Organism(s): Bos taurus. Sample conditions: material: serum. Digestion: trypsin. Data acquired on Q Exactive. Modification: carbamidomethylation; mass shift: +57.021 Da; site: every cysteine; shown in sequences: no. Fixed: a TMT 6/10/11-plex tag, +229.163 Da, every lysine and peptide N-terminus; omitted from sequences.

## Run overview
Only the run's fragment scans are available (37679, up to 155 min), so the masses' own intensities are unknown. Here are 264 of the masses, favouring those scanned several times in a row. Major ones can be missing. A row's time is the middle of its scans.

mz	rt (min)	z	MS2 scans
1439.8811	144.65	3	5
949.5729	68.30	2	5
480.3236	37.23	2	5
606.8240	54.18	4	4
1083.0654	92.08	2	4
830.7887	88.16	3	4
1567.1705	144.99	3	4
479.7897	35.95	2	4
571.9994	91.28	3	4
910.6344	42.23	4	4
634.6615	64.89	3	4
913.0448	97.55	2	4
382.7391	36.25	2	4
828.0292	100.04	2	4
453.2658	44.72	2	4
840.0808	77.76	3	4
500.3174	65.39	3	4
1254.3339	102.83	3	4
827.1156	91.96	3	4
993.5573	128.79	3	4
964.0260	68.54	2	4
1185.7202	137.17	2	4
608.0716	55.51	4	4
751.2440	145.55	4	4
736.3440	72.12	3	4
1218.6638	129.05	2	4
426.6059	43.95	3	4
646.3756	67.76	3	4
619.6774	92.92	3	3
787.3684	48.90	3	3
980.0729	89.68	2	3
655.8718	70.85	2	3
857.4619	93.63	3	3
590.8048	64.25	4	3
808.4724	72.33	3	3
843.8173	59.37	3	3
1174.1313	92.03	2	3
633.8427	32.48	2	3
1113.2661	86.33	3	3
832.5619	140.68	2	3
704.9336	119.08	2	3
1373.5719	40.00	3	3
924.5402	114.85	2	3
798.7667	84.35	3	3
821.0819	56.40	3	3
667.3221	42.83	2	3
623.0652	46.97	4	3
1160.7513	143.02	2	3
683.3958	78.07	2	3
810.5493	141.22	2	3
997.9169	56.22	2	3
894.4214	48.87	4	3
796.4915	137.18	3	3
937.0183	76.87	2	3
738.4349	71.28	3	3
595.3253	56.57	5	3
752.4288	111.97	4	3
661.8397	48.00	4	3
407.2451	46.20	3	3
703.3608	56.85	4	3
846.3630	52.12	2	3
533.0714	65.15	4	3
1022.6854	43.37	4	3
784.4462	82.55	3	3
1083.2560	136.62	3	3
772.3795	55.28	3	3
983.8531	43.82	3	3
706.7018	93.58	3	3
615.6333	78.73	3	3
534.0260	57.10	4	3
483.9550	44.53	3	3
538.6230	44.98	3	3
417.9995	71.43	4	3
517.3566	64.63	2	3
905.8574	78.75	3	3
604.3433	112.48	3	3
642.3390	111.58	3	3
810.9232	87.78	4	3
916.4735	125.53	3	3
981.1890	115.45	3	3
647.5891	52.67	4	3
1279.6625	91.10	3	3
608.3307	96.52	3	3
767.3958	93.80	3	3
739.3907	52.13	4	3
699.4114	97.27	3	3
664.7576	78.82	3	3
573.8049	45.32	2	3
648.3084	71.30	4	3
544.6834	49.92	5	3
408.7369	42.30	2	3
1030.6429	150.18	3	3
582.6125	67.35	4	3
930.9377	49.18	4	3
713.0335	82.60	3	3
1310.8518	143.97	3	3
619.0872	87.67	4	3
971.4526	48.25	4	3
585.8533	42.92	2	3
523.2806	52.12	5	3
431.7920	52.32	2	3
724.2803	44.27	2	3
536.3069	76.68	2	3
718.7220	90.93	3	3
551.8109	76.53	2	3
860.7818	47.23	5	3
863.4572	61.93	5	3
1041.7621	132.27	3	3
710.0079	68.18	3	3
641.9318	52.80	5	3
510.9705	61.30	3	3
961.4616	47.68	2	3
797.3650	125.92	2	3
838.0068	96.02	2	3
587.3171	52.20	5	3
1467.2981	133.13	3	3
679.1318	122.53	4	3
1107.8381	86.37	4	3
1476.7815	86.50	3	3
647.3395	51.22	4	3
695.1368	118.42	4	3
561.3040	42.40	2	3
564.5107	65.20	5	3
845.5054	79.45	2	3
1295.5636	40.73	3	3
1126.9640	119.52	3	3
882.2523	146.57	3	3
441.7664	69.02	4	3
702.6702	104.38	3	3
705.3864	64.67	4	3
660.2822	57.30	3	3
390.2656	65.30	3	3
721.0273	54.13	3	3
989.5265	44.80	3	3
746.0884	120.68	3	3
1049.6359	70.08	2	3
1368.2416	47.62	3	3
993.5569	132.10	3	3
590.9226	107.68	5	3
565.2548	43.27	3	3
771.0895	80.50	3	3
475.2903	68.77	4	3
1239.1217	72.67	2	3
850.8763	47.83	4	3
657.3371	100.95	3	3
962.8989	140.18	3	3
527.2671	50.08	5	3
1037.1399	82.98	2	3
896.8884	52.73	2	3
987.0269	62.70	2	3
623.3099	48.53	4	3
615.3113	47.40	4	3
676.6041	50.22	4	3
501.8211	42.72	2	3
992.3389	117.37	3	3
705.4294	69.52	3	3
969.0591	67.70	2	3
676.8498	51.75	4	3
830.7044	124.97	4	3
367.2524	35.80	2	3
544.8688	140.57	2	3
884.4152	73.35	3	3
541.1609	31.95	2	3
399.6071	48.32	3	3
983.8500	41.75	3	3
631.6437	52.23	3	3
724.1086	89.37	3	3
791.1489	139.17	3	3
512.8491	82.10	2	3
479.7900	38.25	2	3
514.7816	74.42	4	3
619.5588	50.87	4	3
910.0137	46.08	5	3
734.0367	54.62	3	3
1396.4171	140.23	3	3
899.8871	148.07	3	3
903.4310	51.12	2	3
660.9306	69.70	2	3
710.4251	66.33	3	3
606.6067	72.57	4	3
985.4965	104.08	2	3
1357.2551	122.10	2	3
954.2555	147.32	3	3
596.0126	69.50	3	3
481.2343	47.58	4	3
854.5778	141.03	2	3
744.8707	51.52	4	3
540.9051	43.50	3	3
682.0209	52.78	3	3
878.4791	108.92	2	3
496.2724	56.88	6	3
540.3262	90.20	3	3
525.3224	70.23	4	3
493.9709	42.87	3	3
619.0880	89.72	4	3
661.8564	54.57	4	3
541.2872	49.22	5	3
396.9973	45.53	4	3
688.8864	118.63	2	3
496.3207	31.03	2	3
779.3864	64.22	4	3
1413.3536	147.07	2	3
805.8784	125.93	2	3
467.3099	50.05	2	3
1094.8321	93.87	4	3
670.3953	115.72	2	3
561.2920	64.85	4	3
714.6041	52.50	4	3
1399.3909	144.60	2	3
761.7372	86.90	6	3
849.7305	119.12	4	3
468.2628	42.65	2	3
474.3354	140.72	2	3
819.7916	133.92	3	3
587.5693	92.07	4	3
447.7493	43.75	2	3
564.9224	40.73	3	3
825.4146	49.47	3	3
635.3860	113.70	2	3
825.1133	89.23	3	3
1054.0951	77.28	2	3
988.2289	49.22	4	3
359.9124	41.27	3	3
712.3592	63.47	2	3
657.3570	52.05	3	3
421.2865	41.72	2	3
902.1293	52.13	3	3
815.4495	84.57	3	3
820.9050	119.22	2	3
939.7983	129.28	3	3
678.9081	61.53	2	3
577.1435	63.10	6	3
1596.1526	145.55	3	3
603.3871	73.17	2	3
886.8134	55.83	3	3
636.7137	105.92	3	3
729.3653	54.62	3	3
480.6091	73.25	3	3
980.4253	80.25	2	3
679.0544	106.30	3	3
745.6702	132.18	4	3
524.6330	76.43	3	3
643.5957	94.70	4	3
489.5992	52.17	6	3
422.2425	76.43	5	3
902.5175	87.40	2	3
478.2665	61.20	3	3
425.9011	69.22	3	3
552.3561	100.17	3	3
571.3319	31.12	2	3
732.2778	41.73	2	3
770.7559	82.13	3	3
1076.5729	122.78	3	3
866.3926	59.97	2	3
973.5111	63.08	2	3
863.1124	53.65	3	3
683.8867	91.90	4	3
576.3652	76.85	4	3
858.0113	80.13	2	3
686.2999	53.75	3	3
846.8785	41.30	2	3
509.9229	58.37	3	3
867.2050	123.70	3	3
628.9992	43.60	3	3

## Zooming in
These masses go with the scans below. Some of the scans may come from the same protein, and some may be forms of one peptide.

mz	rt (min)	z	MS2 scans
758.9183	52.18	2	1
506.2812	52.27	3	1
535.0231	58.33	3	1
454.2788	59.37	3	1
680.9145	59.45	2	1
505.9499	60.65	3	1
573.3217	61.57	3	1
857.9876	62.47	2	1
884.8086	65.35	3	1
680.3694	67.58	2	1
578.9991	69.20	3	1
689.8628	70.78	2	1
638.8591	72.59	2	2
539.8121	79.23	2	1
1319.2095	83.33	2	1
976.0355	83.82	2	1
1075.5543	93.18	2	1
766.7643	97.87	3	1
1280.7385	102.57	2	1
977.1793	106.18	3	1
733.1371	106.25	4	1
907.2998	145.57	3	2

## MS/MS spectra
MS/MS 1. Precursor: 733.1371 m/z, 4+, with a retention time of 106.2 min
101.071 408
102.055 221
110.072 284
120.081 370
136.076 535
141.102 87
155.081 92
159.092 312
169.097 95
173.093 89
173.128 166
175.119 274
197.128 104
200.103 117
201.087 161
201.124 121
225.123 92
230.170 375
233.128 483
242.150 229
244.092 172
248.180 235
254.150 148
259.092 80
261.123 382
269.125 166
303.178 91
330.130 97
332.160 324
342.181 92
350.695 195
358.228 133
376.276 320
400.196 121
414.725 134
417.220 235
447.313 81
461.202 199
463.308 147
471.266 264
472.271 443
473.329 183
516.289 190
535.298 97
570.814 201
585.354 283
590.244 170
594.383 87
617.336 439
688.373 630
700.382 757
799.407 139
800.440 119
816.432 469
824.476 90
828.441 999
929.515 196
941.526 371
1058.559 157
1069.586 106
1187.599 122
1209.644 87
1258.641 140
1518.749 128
Candidate: QNLDQLQASLAPYAEELQATVNQR
Confidence in the match: 99%
Ions assigned:
mz,ion
175.119,y1+
303.178,y2+
417.220,y3+
516.289,y4+
617.336,y5+
688.373,y6+
816.432,y7+
929.515,y8+
1058.559,y9+
1187.599,y10+
1258.641,y11+
1518.749,y13+
358.228,b1+
472.271,b2+
585.354,b3+
700.382,b4+
828.441,b5+
941.526,b6+
1069.586,b7+
400.196,y3-NH3+
799.407,y7-NH3+
1209.644,b9-H2O+
141.102,AP-CO internal
155.081,AT-H2O internal
169.097,AP internal
173.093,AT internal
173.128,SL-CO internal
200.103,QA internal
201.087,AE internal
201.124,SL internal
233.128,PY-CO internal
242.150,QL internal
244.092,DQ internal
259.092,EE internal
261.123,PY internal
330.130,AEE internal
332.160,APY internal
461.202,PYAE internal
590.244,PYAEE internal
101.071,immonium Q
102.055,immonium E
136.076,immonium Y
230.170,whole tag

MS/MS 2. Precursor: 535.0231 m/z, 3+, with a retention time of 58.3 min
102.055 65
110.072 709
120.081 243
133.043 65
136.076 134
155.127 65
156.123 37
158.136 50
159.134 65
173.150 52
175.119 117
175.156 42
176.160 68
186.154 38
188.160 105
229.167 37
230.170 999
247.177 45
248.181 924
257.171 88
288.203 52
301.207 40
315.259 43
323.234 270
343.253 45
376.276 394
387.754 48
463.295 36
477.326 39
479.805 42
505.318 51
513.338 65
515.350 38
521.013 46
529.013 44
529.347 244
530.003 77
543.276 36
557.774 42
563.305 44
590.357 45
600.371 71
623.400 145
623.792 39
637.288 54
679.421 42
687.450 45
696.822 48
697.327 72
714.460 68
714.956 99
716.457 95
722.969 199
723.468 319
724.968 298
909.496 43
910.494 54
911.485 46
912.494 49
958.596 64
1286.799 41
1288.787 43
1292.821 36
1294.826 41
Candidate: LKEEIRK
Confidence in the match: 50%
Ions assigned:
mz,ion
376.276,y1+
323.234,y3++
387.754,y4++
343.253,b1+
958.596,b4+
479.805,b4++
515.350,y2-NH3+
315.259,a1+
529.013,precursor-H2O+++
529.347,precursor-NH3+++
102.055,immonium E
230.170,whole tag

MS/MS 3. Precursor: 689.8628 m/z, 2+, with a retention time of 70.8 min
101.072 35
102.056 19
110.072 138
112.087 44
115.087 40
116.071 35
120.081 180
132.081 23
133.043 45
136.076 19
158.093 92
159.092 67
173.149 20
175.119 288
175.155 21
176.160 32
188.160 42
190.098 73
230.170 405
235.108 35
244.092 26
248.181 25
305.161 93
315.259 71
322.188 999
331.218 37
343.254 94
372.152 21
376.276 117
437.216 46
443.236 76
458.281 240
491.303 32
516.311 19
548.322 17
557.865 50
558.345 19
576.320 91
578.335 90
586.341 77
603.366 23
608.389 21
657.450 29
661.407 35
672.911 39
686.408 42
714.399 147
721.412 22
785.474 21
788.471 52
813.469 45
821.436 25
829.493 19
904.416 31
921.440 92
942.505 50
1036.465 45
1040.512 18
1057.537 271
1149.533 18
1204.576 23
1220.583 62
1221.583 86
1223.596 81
Candidate: LDQQVEDFR
Confidence in the match: 99%
Ions assigned:
mz,ion
175.119,y1+
322.188,y2+
437.216,y3+
921.440,y7+
1036.465,y8+
343.254,b1+
458.281,b2+
586.341,b3+
714.399,b4+
813.469,b5+
942.505,b6+
1057.537,b7+
158.093,y1-NH3+
305.161,y2-NH3+
904.416,y7-NH3+
1040.512,b7-NH3+
315.259,a1+
558.345,a3+
686.408,a4+
785.474,a5+
244.092,DQ internal
372.152,DQQ internal
101.072,immonium Q
102.056,immonium E
112.087,immonium R-NH3
120.081,immonium F
230.170,whole tag

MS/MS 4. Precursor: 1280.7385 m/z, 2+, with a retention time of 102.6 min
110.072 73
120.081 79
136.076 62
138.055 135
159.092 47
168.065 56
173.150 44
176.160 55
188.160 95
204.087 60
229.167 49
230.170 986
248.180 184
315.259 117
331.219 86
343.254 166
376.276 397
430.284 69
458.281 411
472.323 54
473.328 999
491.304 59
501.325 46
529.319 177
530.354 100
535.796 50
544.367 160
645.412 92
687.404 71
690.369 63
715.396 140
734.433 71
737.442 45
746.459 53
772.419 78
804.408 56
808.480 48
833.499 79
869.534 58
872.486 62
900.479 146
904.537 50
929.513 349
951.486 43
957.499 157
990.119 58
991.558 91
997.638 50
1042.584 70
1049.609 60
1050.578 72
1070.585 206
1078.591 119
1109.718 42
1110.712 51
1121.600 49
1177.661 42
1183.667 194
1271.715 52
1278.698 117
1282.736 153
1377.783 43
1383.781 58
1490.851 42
Candidate: LYLDHNLVAAVAPGAFLGMK via the M+2 peak
Confidence in the match: 55%
Alternatives: ISPESSLYKSLISGFDK via the M+2 peak (10%)
Ions assigned under the best match:
mz,ion
376.276,y1+
1049.609,y8+
343.254,b1+
734.433,b4+
315.259,a1+
110.072,immonium H
120.081,immonium F
136.076,immonium Y
230.170,whole tag

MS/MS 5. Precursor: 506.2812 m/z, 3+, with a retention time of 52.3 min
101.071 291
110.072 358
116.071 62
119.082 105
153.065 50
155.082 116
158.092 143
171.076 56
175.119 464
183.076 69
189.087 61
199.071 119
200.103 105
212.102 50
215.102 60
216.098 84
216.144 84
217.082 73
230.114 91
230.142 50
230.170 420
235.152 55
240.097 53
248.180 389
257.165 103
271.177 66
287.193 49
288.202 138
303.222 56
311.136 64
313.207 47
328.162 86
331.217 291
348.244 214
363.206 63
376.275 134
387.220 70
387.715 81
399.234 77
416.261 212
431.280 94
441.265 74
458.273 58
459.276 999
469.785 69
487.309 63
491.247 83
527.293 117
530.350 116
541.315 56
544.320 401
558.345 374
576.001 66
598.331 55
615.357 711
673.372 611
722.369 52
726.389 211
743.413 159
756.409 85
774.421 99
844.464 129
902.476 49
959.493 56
Candidate: TQVDTQAQQLR
Confidence in the match: 99%
Ions assigned:
mz,ion
175.119,y1+
288.202,y2+
416.261,y3+
544.320,y4+
615.357,y5+
743.413,y6+
844.464,y7+
959.493,y8+
331.217,b1+
459.276,b2+
558.345,b3+
673.372,b4+
774.421,b5+
902.476,b6+
158.092,y1-NH3+
271.177,y2-NH3+
399.234,y3-NH3+
527.293,y4-NH3+
598.331,y5-NH3+
726.389,y6-NH3+
441.265,b2-H2O+
541.315,b3-NH3+
756.409,b5-H2O+
303.222,a1+
431.280,a2+
530.350,a3+
189.087,DT-CO internal
199.071,DT-H2O internal
200.103,QA internal
212.102,TQ-H2O internal
215.102,VD internal
217.082,DT internal
230.114,TQ internal
328.162,QAQ internal
101.071,immonium Q
230.170,whole tag

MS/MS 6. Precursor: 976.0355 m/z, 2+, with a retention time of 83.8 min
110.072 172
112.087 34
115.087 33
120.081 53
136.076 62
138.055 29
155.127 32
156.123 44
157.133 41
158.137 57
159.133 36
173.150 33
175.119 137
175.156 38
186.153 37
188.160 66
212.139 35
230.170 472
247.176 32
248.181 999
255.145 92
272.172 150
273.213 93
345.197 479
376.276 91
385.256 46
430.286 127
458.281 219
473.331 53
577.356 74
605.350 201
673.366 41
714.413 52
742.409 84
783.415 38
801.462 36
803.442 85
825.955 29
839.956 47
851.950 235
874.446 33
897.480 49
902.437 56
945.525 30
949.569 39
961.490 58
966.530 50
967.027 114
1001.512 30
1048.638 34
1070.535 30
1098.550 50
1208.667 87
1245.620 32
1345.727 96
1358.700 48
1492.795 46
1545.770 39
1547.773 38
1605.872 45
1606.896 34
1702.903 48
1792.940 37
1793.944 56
Candidate: DLHFLEELQLGHNR via the M+1 peak
Confidence in the match: 30%
Ions assigned:
mz,ion
175.119,y1+
345.197,b1+
458.281,b2+
742.409,b4+
430.286,a2+
714.413,a4+
110.072,immonium H
112.087,immonium R-NH3
120.081,immonium F
230.170,whole tag

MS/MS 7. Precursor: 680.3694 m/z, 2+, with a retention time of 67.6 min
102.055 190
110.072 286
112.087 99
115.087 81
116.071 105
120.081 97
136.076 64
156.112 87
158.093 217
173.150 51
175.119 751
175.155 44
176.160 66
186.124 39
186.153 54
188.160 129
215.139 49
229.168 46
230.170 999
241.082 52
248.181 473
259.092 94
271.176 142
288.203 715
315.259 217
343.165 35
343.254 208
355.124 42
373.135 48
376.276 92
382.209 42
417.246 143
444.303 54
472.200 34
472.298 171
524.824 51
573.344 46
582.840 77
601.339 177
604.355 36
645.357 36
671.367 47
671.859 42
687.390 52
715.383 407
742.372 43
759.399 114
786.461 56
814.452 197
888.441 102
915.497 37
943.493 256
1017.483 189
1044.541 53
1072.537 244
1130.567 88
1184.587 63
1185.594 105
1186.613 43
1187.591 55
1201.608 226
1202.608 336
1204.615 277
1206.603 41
Candidate: IEENVEELR
Confidence in the match: 99%
Ions assigned:
mz,ion
175.119,y1+
288.203,y2+
417.246,y3+
645.357,y5+
759.399,y6+
888.441,y7+
1017.483,y8+
343.254,b1+
472.298,b2+
601.339,b3+
715.383,b4+
814.452,b5+
943.493,b6+
1072.537,b7+
158.093,y1-NH3+
271.176,y2-NH3+
742.372,y6-NH3+
315.259,a1+
444.303,a2+
573.344,a3+
687.390,a4+
786.461,a5+
915.497,a6+
1044.541,a7+
671.367,precursor-H2O++
671.859,precursor-NH3++
241.082,EE-H2O internal
259.092,EE internal
355.124,EEN-H2O internal
373.135,EEN internal
102.055,immonium E
112.087,immonium R-NH3
230.170,whole tag

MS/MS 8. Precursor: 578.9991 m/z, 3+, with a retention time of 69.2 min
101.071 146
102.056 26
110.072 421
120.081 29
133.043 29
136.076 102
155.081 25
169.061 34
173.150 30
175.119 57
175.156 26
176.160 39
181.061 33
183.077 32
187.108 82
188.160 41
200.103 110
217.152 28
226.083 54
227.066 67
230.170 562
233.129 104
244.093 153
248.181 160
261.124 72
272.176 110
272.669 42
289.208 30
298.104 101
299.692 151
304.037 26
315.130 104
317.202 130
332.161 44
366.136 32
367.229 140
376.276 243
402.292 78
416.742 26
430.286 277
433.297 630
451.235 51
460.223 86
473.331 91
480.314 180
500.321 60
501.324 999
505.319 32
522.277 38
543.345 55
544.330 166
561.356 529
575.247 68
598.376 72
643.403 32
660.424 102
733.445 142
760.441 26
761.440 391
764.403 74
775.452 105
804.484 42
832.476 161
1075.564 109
Candidate: SLAPYAQDVQGK
Confidence in the match: 99%
Ions assigned:
mz,ion
376.276,y1+
433.297,y2+
217.152,y2++
561.356,y3+
660.424,y4+
775.452,y5+
317.202,b1+
430.286,b2+
501.324,b3+
598.376,b4+
761.440,b5+
832.476,b6+
1075.564,b8+
543.345,y3-H2O+
544.330,y3-NH3+
272.669,y3-NH3++
643.403,y4-NH3+
289.208,a1+
402.292,a2+
473.331,a3+
733.445,a5+
804.484,a6+
200.103,AQ internal
233.129,PY-CO internal
244.093,QD internal
261.124,PY internal
315.130,AQD internal
332.161,APY internal
575.247,PYAQD internal
101.071,immonium Q
136.076,immonium Y
230.170,whole tag

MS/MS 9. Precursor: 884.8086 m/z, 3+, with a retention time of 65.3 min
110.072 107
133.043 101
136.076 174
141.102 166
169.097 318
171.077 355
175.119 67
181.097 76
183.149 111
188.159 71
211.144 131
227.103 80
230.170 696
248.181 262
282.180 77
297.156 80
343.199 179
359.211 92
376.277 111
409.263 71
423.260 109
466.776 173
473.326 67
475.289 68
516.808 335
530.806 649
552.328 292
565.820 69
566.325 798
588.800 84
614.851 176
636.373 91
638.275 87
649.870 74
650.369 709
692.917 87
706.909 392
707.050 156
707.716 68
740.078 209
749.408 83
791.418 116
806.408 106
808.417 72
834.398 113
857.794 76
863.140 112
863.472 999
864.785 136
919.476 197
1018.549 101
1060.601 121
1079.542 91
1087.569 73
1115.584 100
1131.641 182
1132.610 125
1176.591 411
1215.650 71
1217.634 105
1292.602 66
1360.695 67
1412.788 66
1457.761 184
Candidate: EKESQAPALPAQEEM(ox)PVPLGG
Confidence in the match: 90%
Ions assigned:
mz,ion
343.199,y4+
359.211,b1+
423.260,b3++
466.776,b4++
1060.601,b5+
530.806,b5++
1131.641,b6+
566.325,b6++
614.851,b7++
650.369,b8++
706.909,b9++
1079.542,y11-CH4SO+
1176.591,y12-CH4SO+
1457.761,y15-CH4SO+
863.472,precursor-CH4SO+++
282.180,PAL internal
297.156,QAP internal
230.170,whole tag

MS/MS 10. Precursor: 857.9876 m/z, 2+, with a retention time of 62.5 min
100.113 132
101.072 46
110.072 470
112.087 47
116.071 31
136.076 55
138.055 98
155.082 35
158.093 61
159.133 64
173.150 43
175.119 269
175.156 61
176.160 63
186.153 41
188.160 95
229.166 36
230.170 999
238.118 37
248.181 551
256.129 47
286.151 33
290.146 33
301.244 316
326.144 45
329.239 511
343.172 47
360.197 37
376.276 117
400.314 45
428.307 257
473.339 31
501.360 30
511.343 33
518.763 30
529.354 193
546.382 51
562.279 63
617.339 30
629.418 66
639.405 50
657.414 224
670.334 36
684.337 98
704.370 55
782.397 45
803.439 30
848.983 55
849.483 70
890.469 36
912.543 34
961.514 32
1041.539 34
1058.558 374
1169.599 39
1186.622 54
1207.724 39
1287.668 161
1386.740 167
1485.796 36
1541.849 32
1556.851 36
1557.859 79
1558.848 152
Candidate: VLAQPSSVSGSLGQR
Confidence in the match: 99%
Ions assigned:
mz,ion
175.119,y1+
360.197,y3+
617.339,y6+
704.370,y7+
803.439,y8+
890.469,y9+
1386.740,y14+
329.239,b1+
912.543,b7+
158.093,y1-NH3+
286.151,y2-NH3+
343.172,y3-NH3+
301.244,a1+
848.983,precursor-H2O++
849.483,precursor-NH3++
101.072,immonium Q
112.087,immonium R-NH3
230.170,whole tag

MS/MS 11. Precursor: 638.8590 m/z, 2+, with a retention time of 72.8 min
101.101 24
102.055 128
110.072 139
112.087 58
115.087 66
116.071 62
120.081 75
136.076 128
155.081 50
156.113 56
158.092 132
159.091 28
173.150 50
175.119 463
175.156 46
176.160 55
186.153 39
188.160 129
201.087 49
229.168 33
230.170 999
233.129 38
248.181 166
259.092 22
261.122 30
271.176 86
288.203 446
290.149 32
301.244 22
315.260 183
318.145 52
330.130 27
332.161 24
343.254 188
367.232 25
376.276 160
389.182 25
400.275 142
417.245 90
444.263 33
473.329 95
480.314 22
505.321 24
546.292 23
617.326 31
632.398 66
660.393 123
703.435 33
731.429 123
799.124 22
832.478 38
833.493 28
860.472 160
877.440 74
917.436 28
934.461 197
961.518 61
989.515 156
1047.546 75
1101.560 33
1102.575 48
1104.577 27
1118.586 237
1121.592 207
Candidate: LGPYAEELR
Confidence in the match: 99%
Ions assigned:
mz,ion
175.119,y1+
288.203,y2+
417.245,y3+
546.292,y4+
617.326,y5+
877.440,y7+
934.461,y8+
343.254,b1+
400.275,b2+
660.393,b4+
731.429,b5+
860.472,b6+
989.515,b7+
158.092,y1-NH3+
271.176,y2-NH3+
917.436,y8-NH3+
315.260,a1+
632.398,a4+
703.435,a5+
832.478,a6+
961.518,a7+
155.081,GP internal
201.087,AE internal
233.129,PY-CO internal
259.092,EE internal
261.122,PY internal
318.145,GPY internal
330.130,AEE internal
332.161,PYA internal
389.182,GPYA internal
102.055,immonium E
112.087,immonium R-NH3
136.076,immonium Y
230.170,whole tag

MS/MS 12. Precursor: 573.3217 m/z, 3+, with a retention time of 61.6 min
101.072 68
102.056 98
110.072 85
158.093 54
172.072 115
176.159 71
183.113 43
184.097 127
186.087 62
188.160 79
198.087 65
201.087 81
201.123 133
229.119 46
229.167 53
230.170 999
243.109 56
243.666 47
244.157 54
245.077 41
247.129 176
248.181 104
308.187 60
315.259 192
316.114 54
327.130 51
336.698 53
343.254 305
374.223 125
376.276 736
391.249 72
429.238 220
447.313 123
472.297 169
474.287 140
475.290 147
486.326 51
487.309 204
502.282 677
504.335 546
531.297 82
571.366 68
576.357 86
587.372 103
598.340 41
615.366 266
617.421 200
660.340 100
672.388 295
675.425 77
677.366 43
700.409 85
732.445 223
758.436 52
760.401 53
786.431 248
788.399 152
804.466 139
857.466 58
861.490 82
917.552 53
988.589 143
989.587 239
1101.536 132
Candidate: GSQLGNAEDLQK
Confidence in the match: 99%
Ions assigned:
mz,ion
376.276,y1+
504.335,y2+
617.421,y3+
732.445,y4+
861.490,y5+
374.223,b2+
502.282,b3+
615.366,b4+
672.388,b5+
786.431,b6+
857.466,b7+
1101.536,b9+
486.326,y2-H2O+
487.309,y2-NH3+
244.157,y2-NH3++
598.340,b4-NH3+
474.287,a3+
587.372,a4+
758.436,a6+
158.093,NA-CO internal
172.072,GN internal
186.087,NA internal
201.087,AE internal
201.123,DL-CO internal
229.119,DL internal
243.109,GNA internal
245.077,ED internal
316.114,AED internal
101.072,immonium Q
102.056,immonium E
230.170,whole tag

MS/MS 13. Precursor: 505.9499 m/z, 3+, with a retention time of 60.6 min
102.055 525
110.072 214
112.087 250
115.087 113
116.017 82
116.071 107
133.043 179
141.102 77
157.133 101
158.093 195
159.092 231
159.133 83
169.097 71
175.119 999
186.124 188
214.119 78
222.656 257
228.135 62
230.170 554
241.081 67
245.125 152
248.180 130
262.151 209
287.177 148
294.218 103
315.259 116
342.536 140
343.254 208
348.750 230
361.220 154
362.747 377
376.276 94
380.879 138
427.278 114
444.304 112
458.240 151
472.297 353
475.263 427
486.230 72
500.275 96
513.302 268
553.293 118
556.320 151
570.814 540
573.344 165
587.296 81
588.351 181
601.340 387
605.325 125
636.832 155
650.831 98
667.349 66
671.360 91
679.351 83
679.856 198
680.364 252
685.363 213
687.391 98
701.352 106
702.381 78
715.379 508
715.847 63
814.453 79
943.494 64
Relative to scan 7, the neutral mass is about 156.10 Da heavier. Recurring here: scan 7's b1+, b2+, b3+, b4+, b5+, b6+ and y1+. Moved by the same mass: scan 7's y2+ to 444.304 (y3+ here), y3+ to 573.344 (y4+ here).
Candidate: IEENVEELRR
Confidence in the match: 99%
Ions assigned:
mz,ion
175.119,y1+
444.304,y3+
222.656,y3++
573.344,y4+
287.177,y4++
702.381,y5+
587.296,y9++
343.254,b1+
472.297,b2+
601.340,b3+
715.379,b4+
814.453,b5+
943.494,b6+
671.360,b9++
158.093,y1-NH3+
427.278,y3-NH3+
556.320,y4-NH3+
685.363,y5-NH3+
315.259,a1+
687.391,a4+
500.275,precursor-NH3+++
102.055,immonium E
112.087,immonium R-NH3
230.170,whole tag

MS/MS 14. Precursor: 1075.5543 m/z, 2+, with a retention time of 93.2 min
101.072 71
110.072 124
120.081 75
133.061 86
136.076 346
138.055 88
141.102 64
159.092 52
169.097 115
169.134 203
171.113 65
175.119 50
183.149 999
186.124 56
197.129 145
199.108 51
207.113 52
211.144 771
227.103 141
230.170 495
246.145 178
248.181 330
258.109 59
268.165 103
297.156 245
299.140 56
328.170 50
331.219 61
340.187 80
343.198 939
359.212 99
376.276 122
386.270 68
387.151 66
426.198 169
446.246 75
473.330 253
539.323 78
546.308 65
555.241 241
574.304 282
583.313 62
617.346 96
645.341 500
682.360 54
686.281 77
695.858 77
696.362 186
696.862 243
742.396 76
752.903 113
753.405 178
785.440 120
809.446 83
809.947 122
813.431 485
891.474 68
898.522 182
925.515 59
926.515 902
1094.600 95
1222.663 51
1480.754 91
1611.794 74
Candidate: ESQAPALPAQEEMPVPLGG
Confidence in the match: 99%
Ions assigned:
mz,ion
133.061,y2+
246.145,y3+
343.198,y4+
539.323,y6+
359.212,b1+
446.246,b2+
574.304,b3+
645.341,b4+
742.396,b5+
813.431,b6+
926.515,b7+
1094.600,b9+
1222.663,b10+
1480.754,b12+
1611.794,b13+
331.219,a1+
546.308,a3+
617.346,a4+
785.440,a6+
898.522,a7+
268.165,PLG internal
297.156,QAP internal
328.170,MPV internal
387.151,QEE internal
426.198,PAQE internal
555.241,PAQEE internal
686.281,PAQEEM internal
101.072,immonium Q
230.170,whole tag

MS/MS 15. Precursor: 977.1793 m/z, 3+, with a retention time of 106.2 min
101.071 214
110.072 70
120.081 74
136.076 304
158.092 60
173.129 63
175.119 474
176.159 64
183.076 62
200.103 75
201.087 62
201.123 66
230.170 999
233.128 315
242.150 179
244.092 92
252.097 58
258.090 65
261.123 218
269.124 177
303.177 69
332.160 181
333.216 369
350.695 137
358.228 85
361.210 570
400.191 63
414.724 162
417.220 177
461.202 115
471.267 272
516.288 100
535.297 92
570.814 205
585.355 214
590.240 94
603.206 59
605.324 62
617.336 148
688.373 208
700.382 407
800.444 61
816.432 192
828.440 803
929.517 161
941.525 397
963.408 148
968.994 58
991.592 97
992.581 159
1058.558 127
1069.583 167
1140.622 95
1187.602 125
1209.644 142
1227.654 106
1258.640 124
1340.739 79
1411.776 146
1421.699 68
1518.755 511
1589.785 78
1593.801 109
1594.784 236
Same neutral mass as scan 1, in a different charge state and at about the same time. The peaks in common include that scan's y5+, y6+, y7+, y8+, y9+, y10+, y11+ and y13+.
Candidate: QNLDQLQASLAPYAEELQATVNQR
Confidence in the match: 99%
Ions assigned:
mz,ion
175.119,y1+
303.177,y2+
417.220,y3+
516.288,y4+
617.336,y5+
688.373,y6+
816.432,y7+
929.517,y8+
1058.558,y9+
1187.602,y10+
1258.640,y11+
1421.699,y12+
1518.755,y13+
1589.785,y14+
358.228,b1+
585.355,b3+
700.382,b4+
828.440,b5+
941.525,b6+
1069.583,b7+
1140.622,b8+
1227.654,b9+
1340.739,b10+
1411.776,b11+
158.092,y1-NH3+
400.191,y3-NH3+
1209.644,b9-H2O+
800.444,a5+
173.129,SL-CO internal
183.076,AE-H2O internal
200.103,QA internal
201.087,AE internal
201.123,SL internal
233.128,PY-CO internal
242.150,QL internal
244.092,DQ internal
261.123,PY internal
332.160,APY internal
461.202,PYAE internal
101.071,immonium Q
136.076,immonium Y
230.170,whole tag

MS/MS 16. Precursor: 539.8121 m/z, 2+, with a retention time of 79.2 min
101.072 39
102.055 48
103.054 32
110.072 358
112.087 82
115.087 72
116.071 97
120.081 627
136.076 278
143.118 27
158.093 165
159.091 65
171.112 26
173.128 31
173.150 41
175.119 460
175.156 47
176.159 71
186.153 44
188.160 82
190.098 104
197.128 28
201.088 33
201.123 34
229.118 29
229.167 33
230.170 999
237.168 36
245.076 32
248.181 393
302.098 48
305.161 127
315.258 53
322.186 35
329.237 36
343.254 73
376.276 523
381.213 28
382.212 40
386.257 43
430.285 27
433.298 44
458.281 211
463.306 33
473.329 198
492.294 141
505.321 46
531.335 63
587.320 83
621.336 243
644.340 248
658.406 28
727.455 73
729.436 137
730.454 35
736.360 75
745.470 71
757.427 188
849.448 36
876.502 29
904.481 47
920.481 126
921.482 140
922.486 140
Candidate: LDEGLFR
Confidence in the match: 90%
Ions assigned:
mz,ion
175.119,y1+
322.186,y2+
492.294,y4+
621.336,y5+
736.360,y6+
343.254,b1+
458.281,b2+
587.320,b3+
644.340,b4+
757.427,b5+
904.481,b6+
158.093,y1-NH3+
305.161,y2-NH3+
315.258,a1+
430.285,a2+
729.436,a5+
876.502,a6+
302.098,DEG internal
102.055,immonium E
112.087,immonium R-NH3
120.081,immonium F
230.170,whole tag

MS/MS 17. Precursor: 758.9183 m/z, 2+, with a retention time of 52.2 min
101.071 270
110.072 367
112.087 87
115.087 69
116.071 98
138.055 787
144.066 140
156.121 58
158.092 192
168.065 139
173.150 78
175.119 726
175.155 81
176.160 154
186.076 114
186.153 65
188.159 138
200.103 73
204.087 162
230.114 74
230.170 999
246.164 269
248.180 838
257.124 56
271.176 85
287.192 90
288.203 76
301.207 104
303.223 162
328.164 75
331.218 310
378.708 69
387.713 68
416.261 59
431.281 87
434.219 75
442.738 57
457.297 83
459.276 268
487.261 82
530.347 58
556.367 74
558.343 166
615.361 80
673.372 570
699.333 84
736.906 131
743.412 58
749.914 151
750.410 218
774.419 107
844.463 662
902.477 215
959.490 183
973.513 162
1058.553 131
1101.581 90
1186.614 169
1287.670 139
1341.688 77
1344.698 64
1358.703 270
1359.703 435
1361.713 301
Same neutral mass as scan 5, in a different charge state and at about the same time. The peaks in common include scan 5's b6+, y1+, y2+, y3+, y5+, y6+, y7+ and y8+.
Candidate: TQVDTQAQQLR
Confidence in the match: 99%
Ions assigned:
mz,ion
175.119,y1+
288.203,y2+
416.261,y3+
615.361,y5+
743.412,y6+
844.463,y7+
959.490,y8+
1058.553,y9+
1186.614,y10+
331.218,b1+
459.276,b2+
558.343,b3+
673.372,b4+
774.419,b5+
902.477,b6+
973.513,b7+
1101.581,b8+
158.092,y1-NH3+
271.176,y2-NH3+
303.223,a1+
431.281,a2+
530.347,a3+
749.914,precursor-H2O++
750.410,precursor-NH3++
200.103,QA internal
230.114,TQ internal
257.124,QQ internal
328.164,QAQ internal
101.071,immonium Q
112.087,immonium R-NH3
230.170,whole tag

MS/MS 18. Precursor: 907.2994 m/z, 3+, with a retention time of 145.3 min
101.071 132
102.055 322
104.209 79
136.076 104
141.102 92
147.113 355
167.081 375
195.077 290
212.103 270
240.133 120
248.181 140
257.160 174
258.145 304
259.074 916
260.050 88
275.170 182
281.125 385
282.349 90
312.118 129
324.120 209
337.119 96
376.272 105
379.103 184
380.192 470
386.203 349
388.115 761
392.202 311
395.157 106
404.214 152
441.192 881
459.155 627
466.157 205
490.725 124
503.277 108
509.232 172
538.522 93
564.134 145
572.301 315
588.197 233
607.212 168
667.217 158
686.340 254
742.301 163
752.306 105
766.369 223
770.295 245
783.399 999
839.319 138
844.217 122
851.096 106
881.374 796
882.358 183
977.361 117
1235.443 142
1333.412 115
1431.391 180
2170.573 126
Candidate: no peptide assigned

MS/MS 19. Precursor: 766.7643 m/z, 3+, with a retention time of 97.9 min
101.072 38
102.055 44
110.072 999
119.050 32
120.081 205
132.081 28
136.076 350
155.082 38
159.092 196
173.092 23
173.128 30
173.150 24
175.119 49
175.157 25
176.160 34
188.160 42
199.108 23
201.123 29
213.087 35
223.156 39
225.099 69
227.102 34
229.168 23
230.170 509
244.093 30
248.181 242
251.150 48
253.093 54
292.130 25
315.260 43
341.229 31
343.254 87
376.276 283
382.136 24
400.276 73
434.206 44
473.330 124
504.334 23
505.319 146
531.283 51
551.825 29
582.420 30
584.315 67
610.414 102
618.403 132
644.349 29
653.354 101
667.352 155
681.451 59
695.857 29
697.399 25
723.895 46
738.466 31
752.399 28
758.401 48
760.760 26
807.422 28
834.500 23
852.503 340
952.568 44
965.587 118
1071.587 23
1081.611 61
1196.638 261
Candidate: LGPLAGDVEDHLSFLEK
Confidence in the match: 99%
Ions assigned:
mz,ion
376.276,y1+
505.319,y2+
618.403,y3+
852.503,y5+
965.587,y6+
551.825,y7++
343.254,b1+
400.276,b2+
610.414,b4+
681.451,b5+
738.466,b6+
952.568,b8+
1081.611,b9+
1196.638,b10+
667.352,b11++
723.895,b12++
834.500,y5-H2O+
758.401,b13-H2O++
315.260,a1+
582.420,a4+
760.760,precursor-H2O+++
155.082,GP internal
173.128,LS-CO internal
201.123,LS internal
223.156,HL-CO internal
225.099,DH-CO internal
244.093,AGD internal
251.150,HL internal
253.093,DH internal
382.136,EDH internal
102.055,immonium E
110.072,immonium H
120.081,immonium F
230.170,whole tag

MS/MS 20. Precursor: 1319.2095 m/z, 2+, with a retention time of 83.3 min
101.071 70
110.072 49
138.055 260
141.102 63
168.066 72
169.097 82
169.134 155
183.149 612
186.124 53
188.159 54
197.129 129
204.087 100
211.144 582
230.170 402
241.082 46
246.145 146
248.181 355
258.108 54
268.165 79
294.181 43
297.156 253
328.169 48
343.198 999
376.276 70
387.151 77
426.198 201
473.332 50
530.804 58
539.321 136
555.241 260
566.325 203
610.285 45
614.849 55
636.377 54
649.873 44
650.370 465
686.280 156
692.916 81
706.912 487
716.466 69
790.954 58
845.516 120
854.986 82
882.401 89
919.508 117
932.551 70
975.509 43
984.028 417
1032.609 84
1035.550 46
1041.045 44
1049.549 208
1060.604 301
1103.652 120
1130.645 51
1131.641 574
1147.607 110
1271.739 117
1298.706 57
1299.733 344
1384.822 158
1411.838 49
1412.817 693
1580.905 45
Candidate: EKESQAPALPAQEEMPVPLGG via the M+1 peak
Confidence in the match: 99%
Ions assigned:
mz,ion
246.145,y3+
343.198,y4+
539.321,y6+
716.466,b2+
845.516,b3+
932.551,b4+
1060.604,b5+
1131.641,b6+
1299.733,b8+
1412.817,b9+
1580.905,b11+
790.954,b11++
854.986,b12++
919.508,b13++
984.028,b14++
1049.549,b15++
1147.607,b17++
975.509,b14-NH3++
1032.609,a5+
1103.652,a6+
1271.739,a8+
1384.822,a9+
141.102,AP-CO internal
169.097,AP internal
169.134,PV-CO internal
183.149,LP-CO internal
197.129,PV internal
211.144,LP internal
258.108,QE internal
268.165,PLG internal
294.181,PVP internal
297.156,QAP internal
328.169,MPV internal
387.151,QEE internal
426.198,PAQE internal
555.241,PAQEE internal
686.280,PAQEEM internal
101.071,immonium Q
230.170,whole tag

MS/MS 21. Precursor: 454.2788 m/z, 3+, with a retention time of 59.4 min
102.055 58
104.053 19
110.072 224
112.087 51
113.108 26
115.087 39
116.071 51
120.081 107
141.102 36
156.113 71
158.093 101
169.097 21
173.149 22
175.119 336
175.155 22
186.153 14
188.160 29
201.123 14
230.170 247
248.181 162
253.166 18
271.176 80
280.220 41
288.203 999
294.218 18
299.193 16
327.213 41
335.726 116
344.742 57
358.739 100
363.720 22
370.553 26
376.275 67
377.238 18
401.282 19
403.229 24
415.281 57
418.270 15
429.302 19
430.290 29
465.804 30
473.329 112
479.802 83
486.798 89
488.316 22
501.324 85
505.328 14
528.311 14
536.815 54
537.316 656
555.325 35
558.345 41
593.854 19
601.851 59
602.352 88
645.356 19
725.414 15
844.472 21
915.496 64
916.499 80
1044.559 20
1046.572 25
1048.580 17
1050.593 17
Candidate: KELEDLR
Confidence in the match: 99%
Ions assigned:
mz,ion
175.119,y1+
288.203,y2+
403.229,y3+
645.356,y5+
294.218,b1++
358.739,b2++
415.281,b3++
479.802,b4++
537.316,b5++
593.854,b6++
158.093,y1-NH3+
271.176,y2-NH3+
528.311,b5-H2O++
102.055,immonium E
112.087,immonium R-NH3
230.170,whole tag

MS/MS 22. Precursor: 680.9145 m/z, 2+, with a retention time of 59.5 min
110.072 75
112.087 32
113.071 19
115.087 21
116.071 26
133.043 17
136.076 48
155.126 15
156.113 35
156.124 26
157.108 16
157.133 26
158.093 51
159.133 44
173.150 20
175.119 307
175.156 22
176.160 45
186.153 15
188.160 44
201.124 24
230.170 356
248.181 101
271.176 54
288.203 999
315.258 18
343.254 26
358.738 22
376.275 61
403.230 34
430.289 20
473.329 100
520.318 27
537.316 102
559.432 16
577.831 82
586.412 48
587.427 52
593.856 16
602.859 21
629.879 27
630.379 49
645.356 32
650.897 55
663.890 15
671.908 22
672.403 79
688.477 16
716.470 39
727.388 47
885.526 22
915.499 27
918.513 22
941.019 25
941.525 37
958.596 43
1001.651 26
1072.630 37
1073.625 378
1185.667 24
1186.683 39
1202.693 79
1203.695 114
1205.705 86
The same neutral mass as scan 21, in a different charge state and at about the same time. Recurring here: that scan's b5++, b6++, y1+, y2+, y3+ and y5+.
Candidate: KELEDLR
Confidence in the match: 95%
Ions assigned:
mz,ion
175.119,y1+
288.203,y2+
403.230,y3+
645.356,y5+
587.427,b1+
716.470,b2+
958.596,b4+
1073.625,b5+
537.316,b5++
593.856,b6++
157.108,y1-H2O+
158.093,y1-NH3+
271.176,y2-NH3+
559.432,a1+
688.477,a2+
671.908,precursor-H2O++
672.403,precursor-NH3++
112.087,immonium R-NH3
230.170,whole tag

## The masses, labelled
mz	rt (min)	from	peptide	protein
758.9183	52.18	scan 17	TQVDTQAQQLR	APOA4
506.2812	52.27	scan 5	TQVDTQAQQLR	APOA4
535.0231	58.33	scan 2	LKEEIRK (uncertain)	APOA4, if the peptide is right
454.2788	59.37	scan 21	KELEDLR	APOA4 (or a close relative)
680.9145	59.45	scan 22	KELEDLR	APOA4 (or a close relative)
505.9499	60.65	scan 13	IEENVEELRR	APOA4
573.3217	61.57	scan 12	GSQLGNAEDLQK	APOA4
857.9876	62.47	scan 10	VLAQPSSVSGSLGQR	Ig lamda chain variable region (A0A6B9SBM1)
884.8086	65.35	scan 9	EKESQAPALPAQEEM(ox)PVPLGG	APOA4
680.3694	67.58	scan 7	IEENVEELR	APOA4
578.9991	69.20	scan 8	SLAPYAQDVQGK	APOA4
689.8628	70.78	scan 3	LDQQVEDFR	APOA4
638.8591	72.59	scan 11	LGPYAEELR	APOA4
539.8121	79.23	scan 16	LDEGLFR	IGFALS
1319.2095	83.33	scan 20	EKESQAPALPAQEEMPVPLGG via the M+1 peak	APOA4
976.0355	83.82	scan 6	DLHFLEELQLGHNR via the M+1 peak (only a guess)	IGFALS, if the peptide is right
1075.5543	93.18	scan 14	ESQAPALPAQEEMPVPLGG	APOA4
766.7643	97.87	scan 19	LGPLAGDVEDHLSFLEK	APOA4
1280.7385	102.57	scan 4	LYLDHNLVAAVAPGAFLGMK via the M+2 peak (uncertain)	IGFALS, if the peptide is right
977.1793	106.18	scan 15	QNLDQLQASLAPYAEELQATVNQR	APOA4
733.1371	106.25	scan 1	QNLDQLQASLAPYAEELQATVNQR	APOA4
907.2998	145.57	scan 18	not assigned	-

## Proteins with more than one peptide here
- Scans 1, 3, 5, 7, 8, 9, 11, 12, 13, 14, 15, 17, 19, 20, 21 and 22: 12 peptides of Apolipoprotein A-IV (APOA4, Q32PJ2). These scans cover residues 104-110, 135-154, 170-193, 212-233, 276-287, 296-304, 329-345 and 360-380 of its 380 residues. 1 of the peptides could also come from a close relative. Scan 2 may belong here too.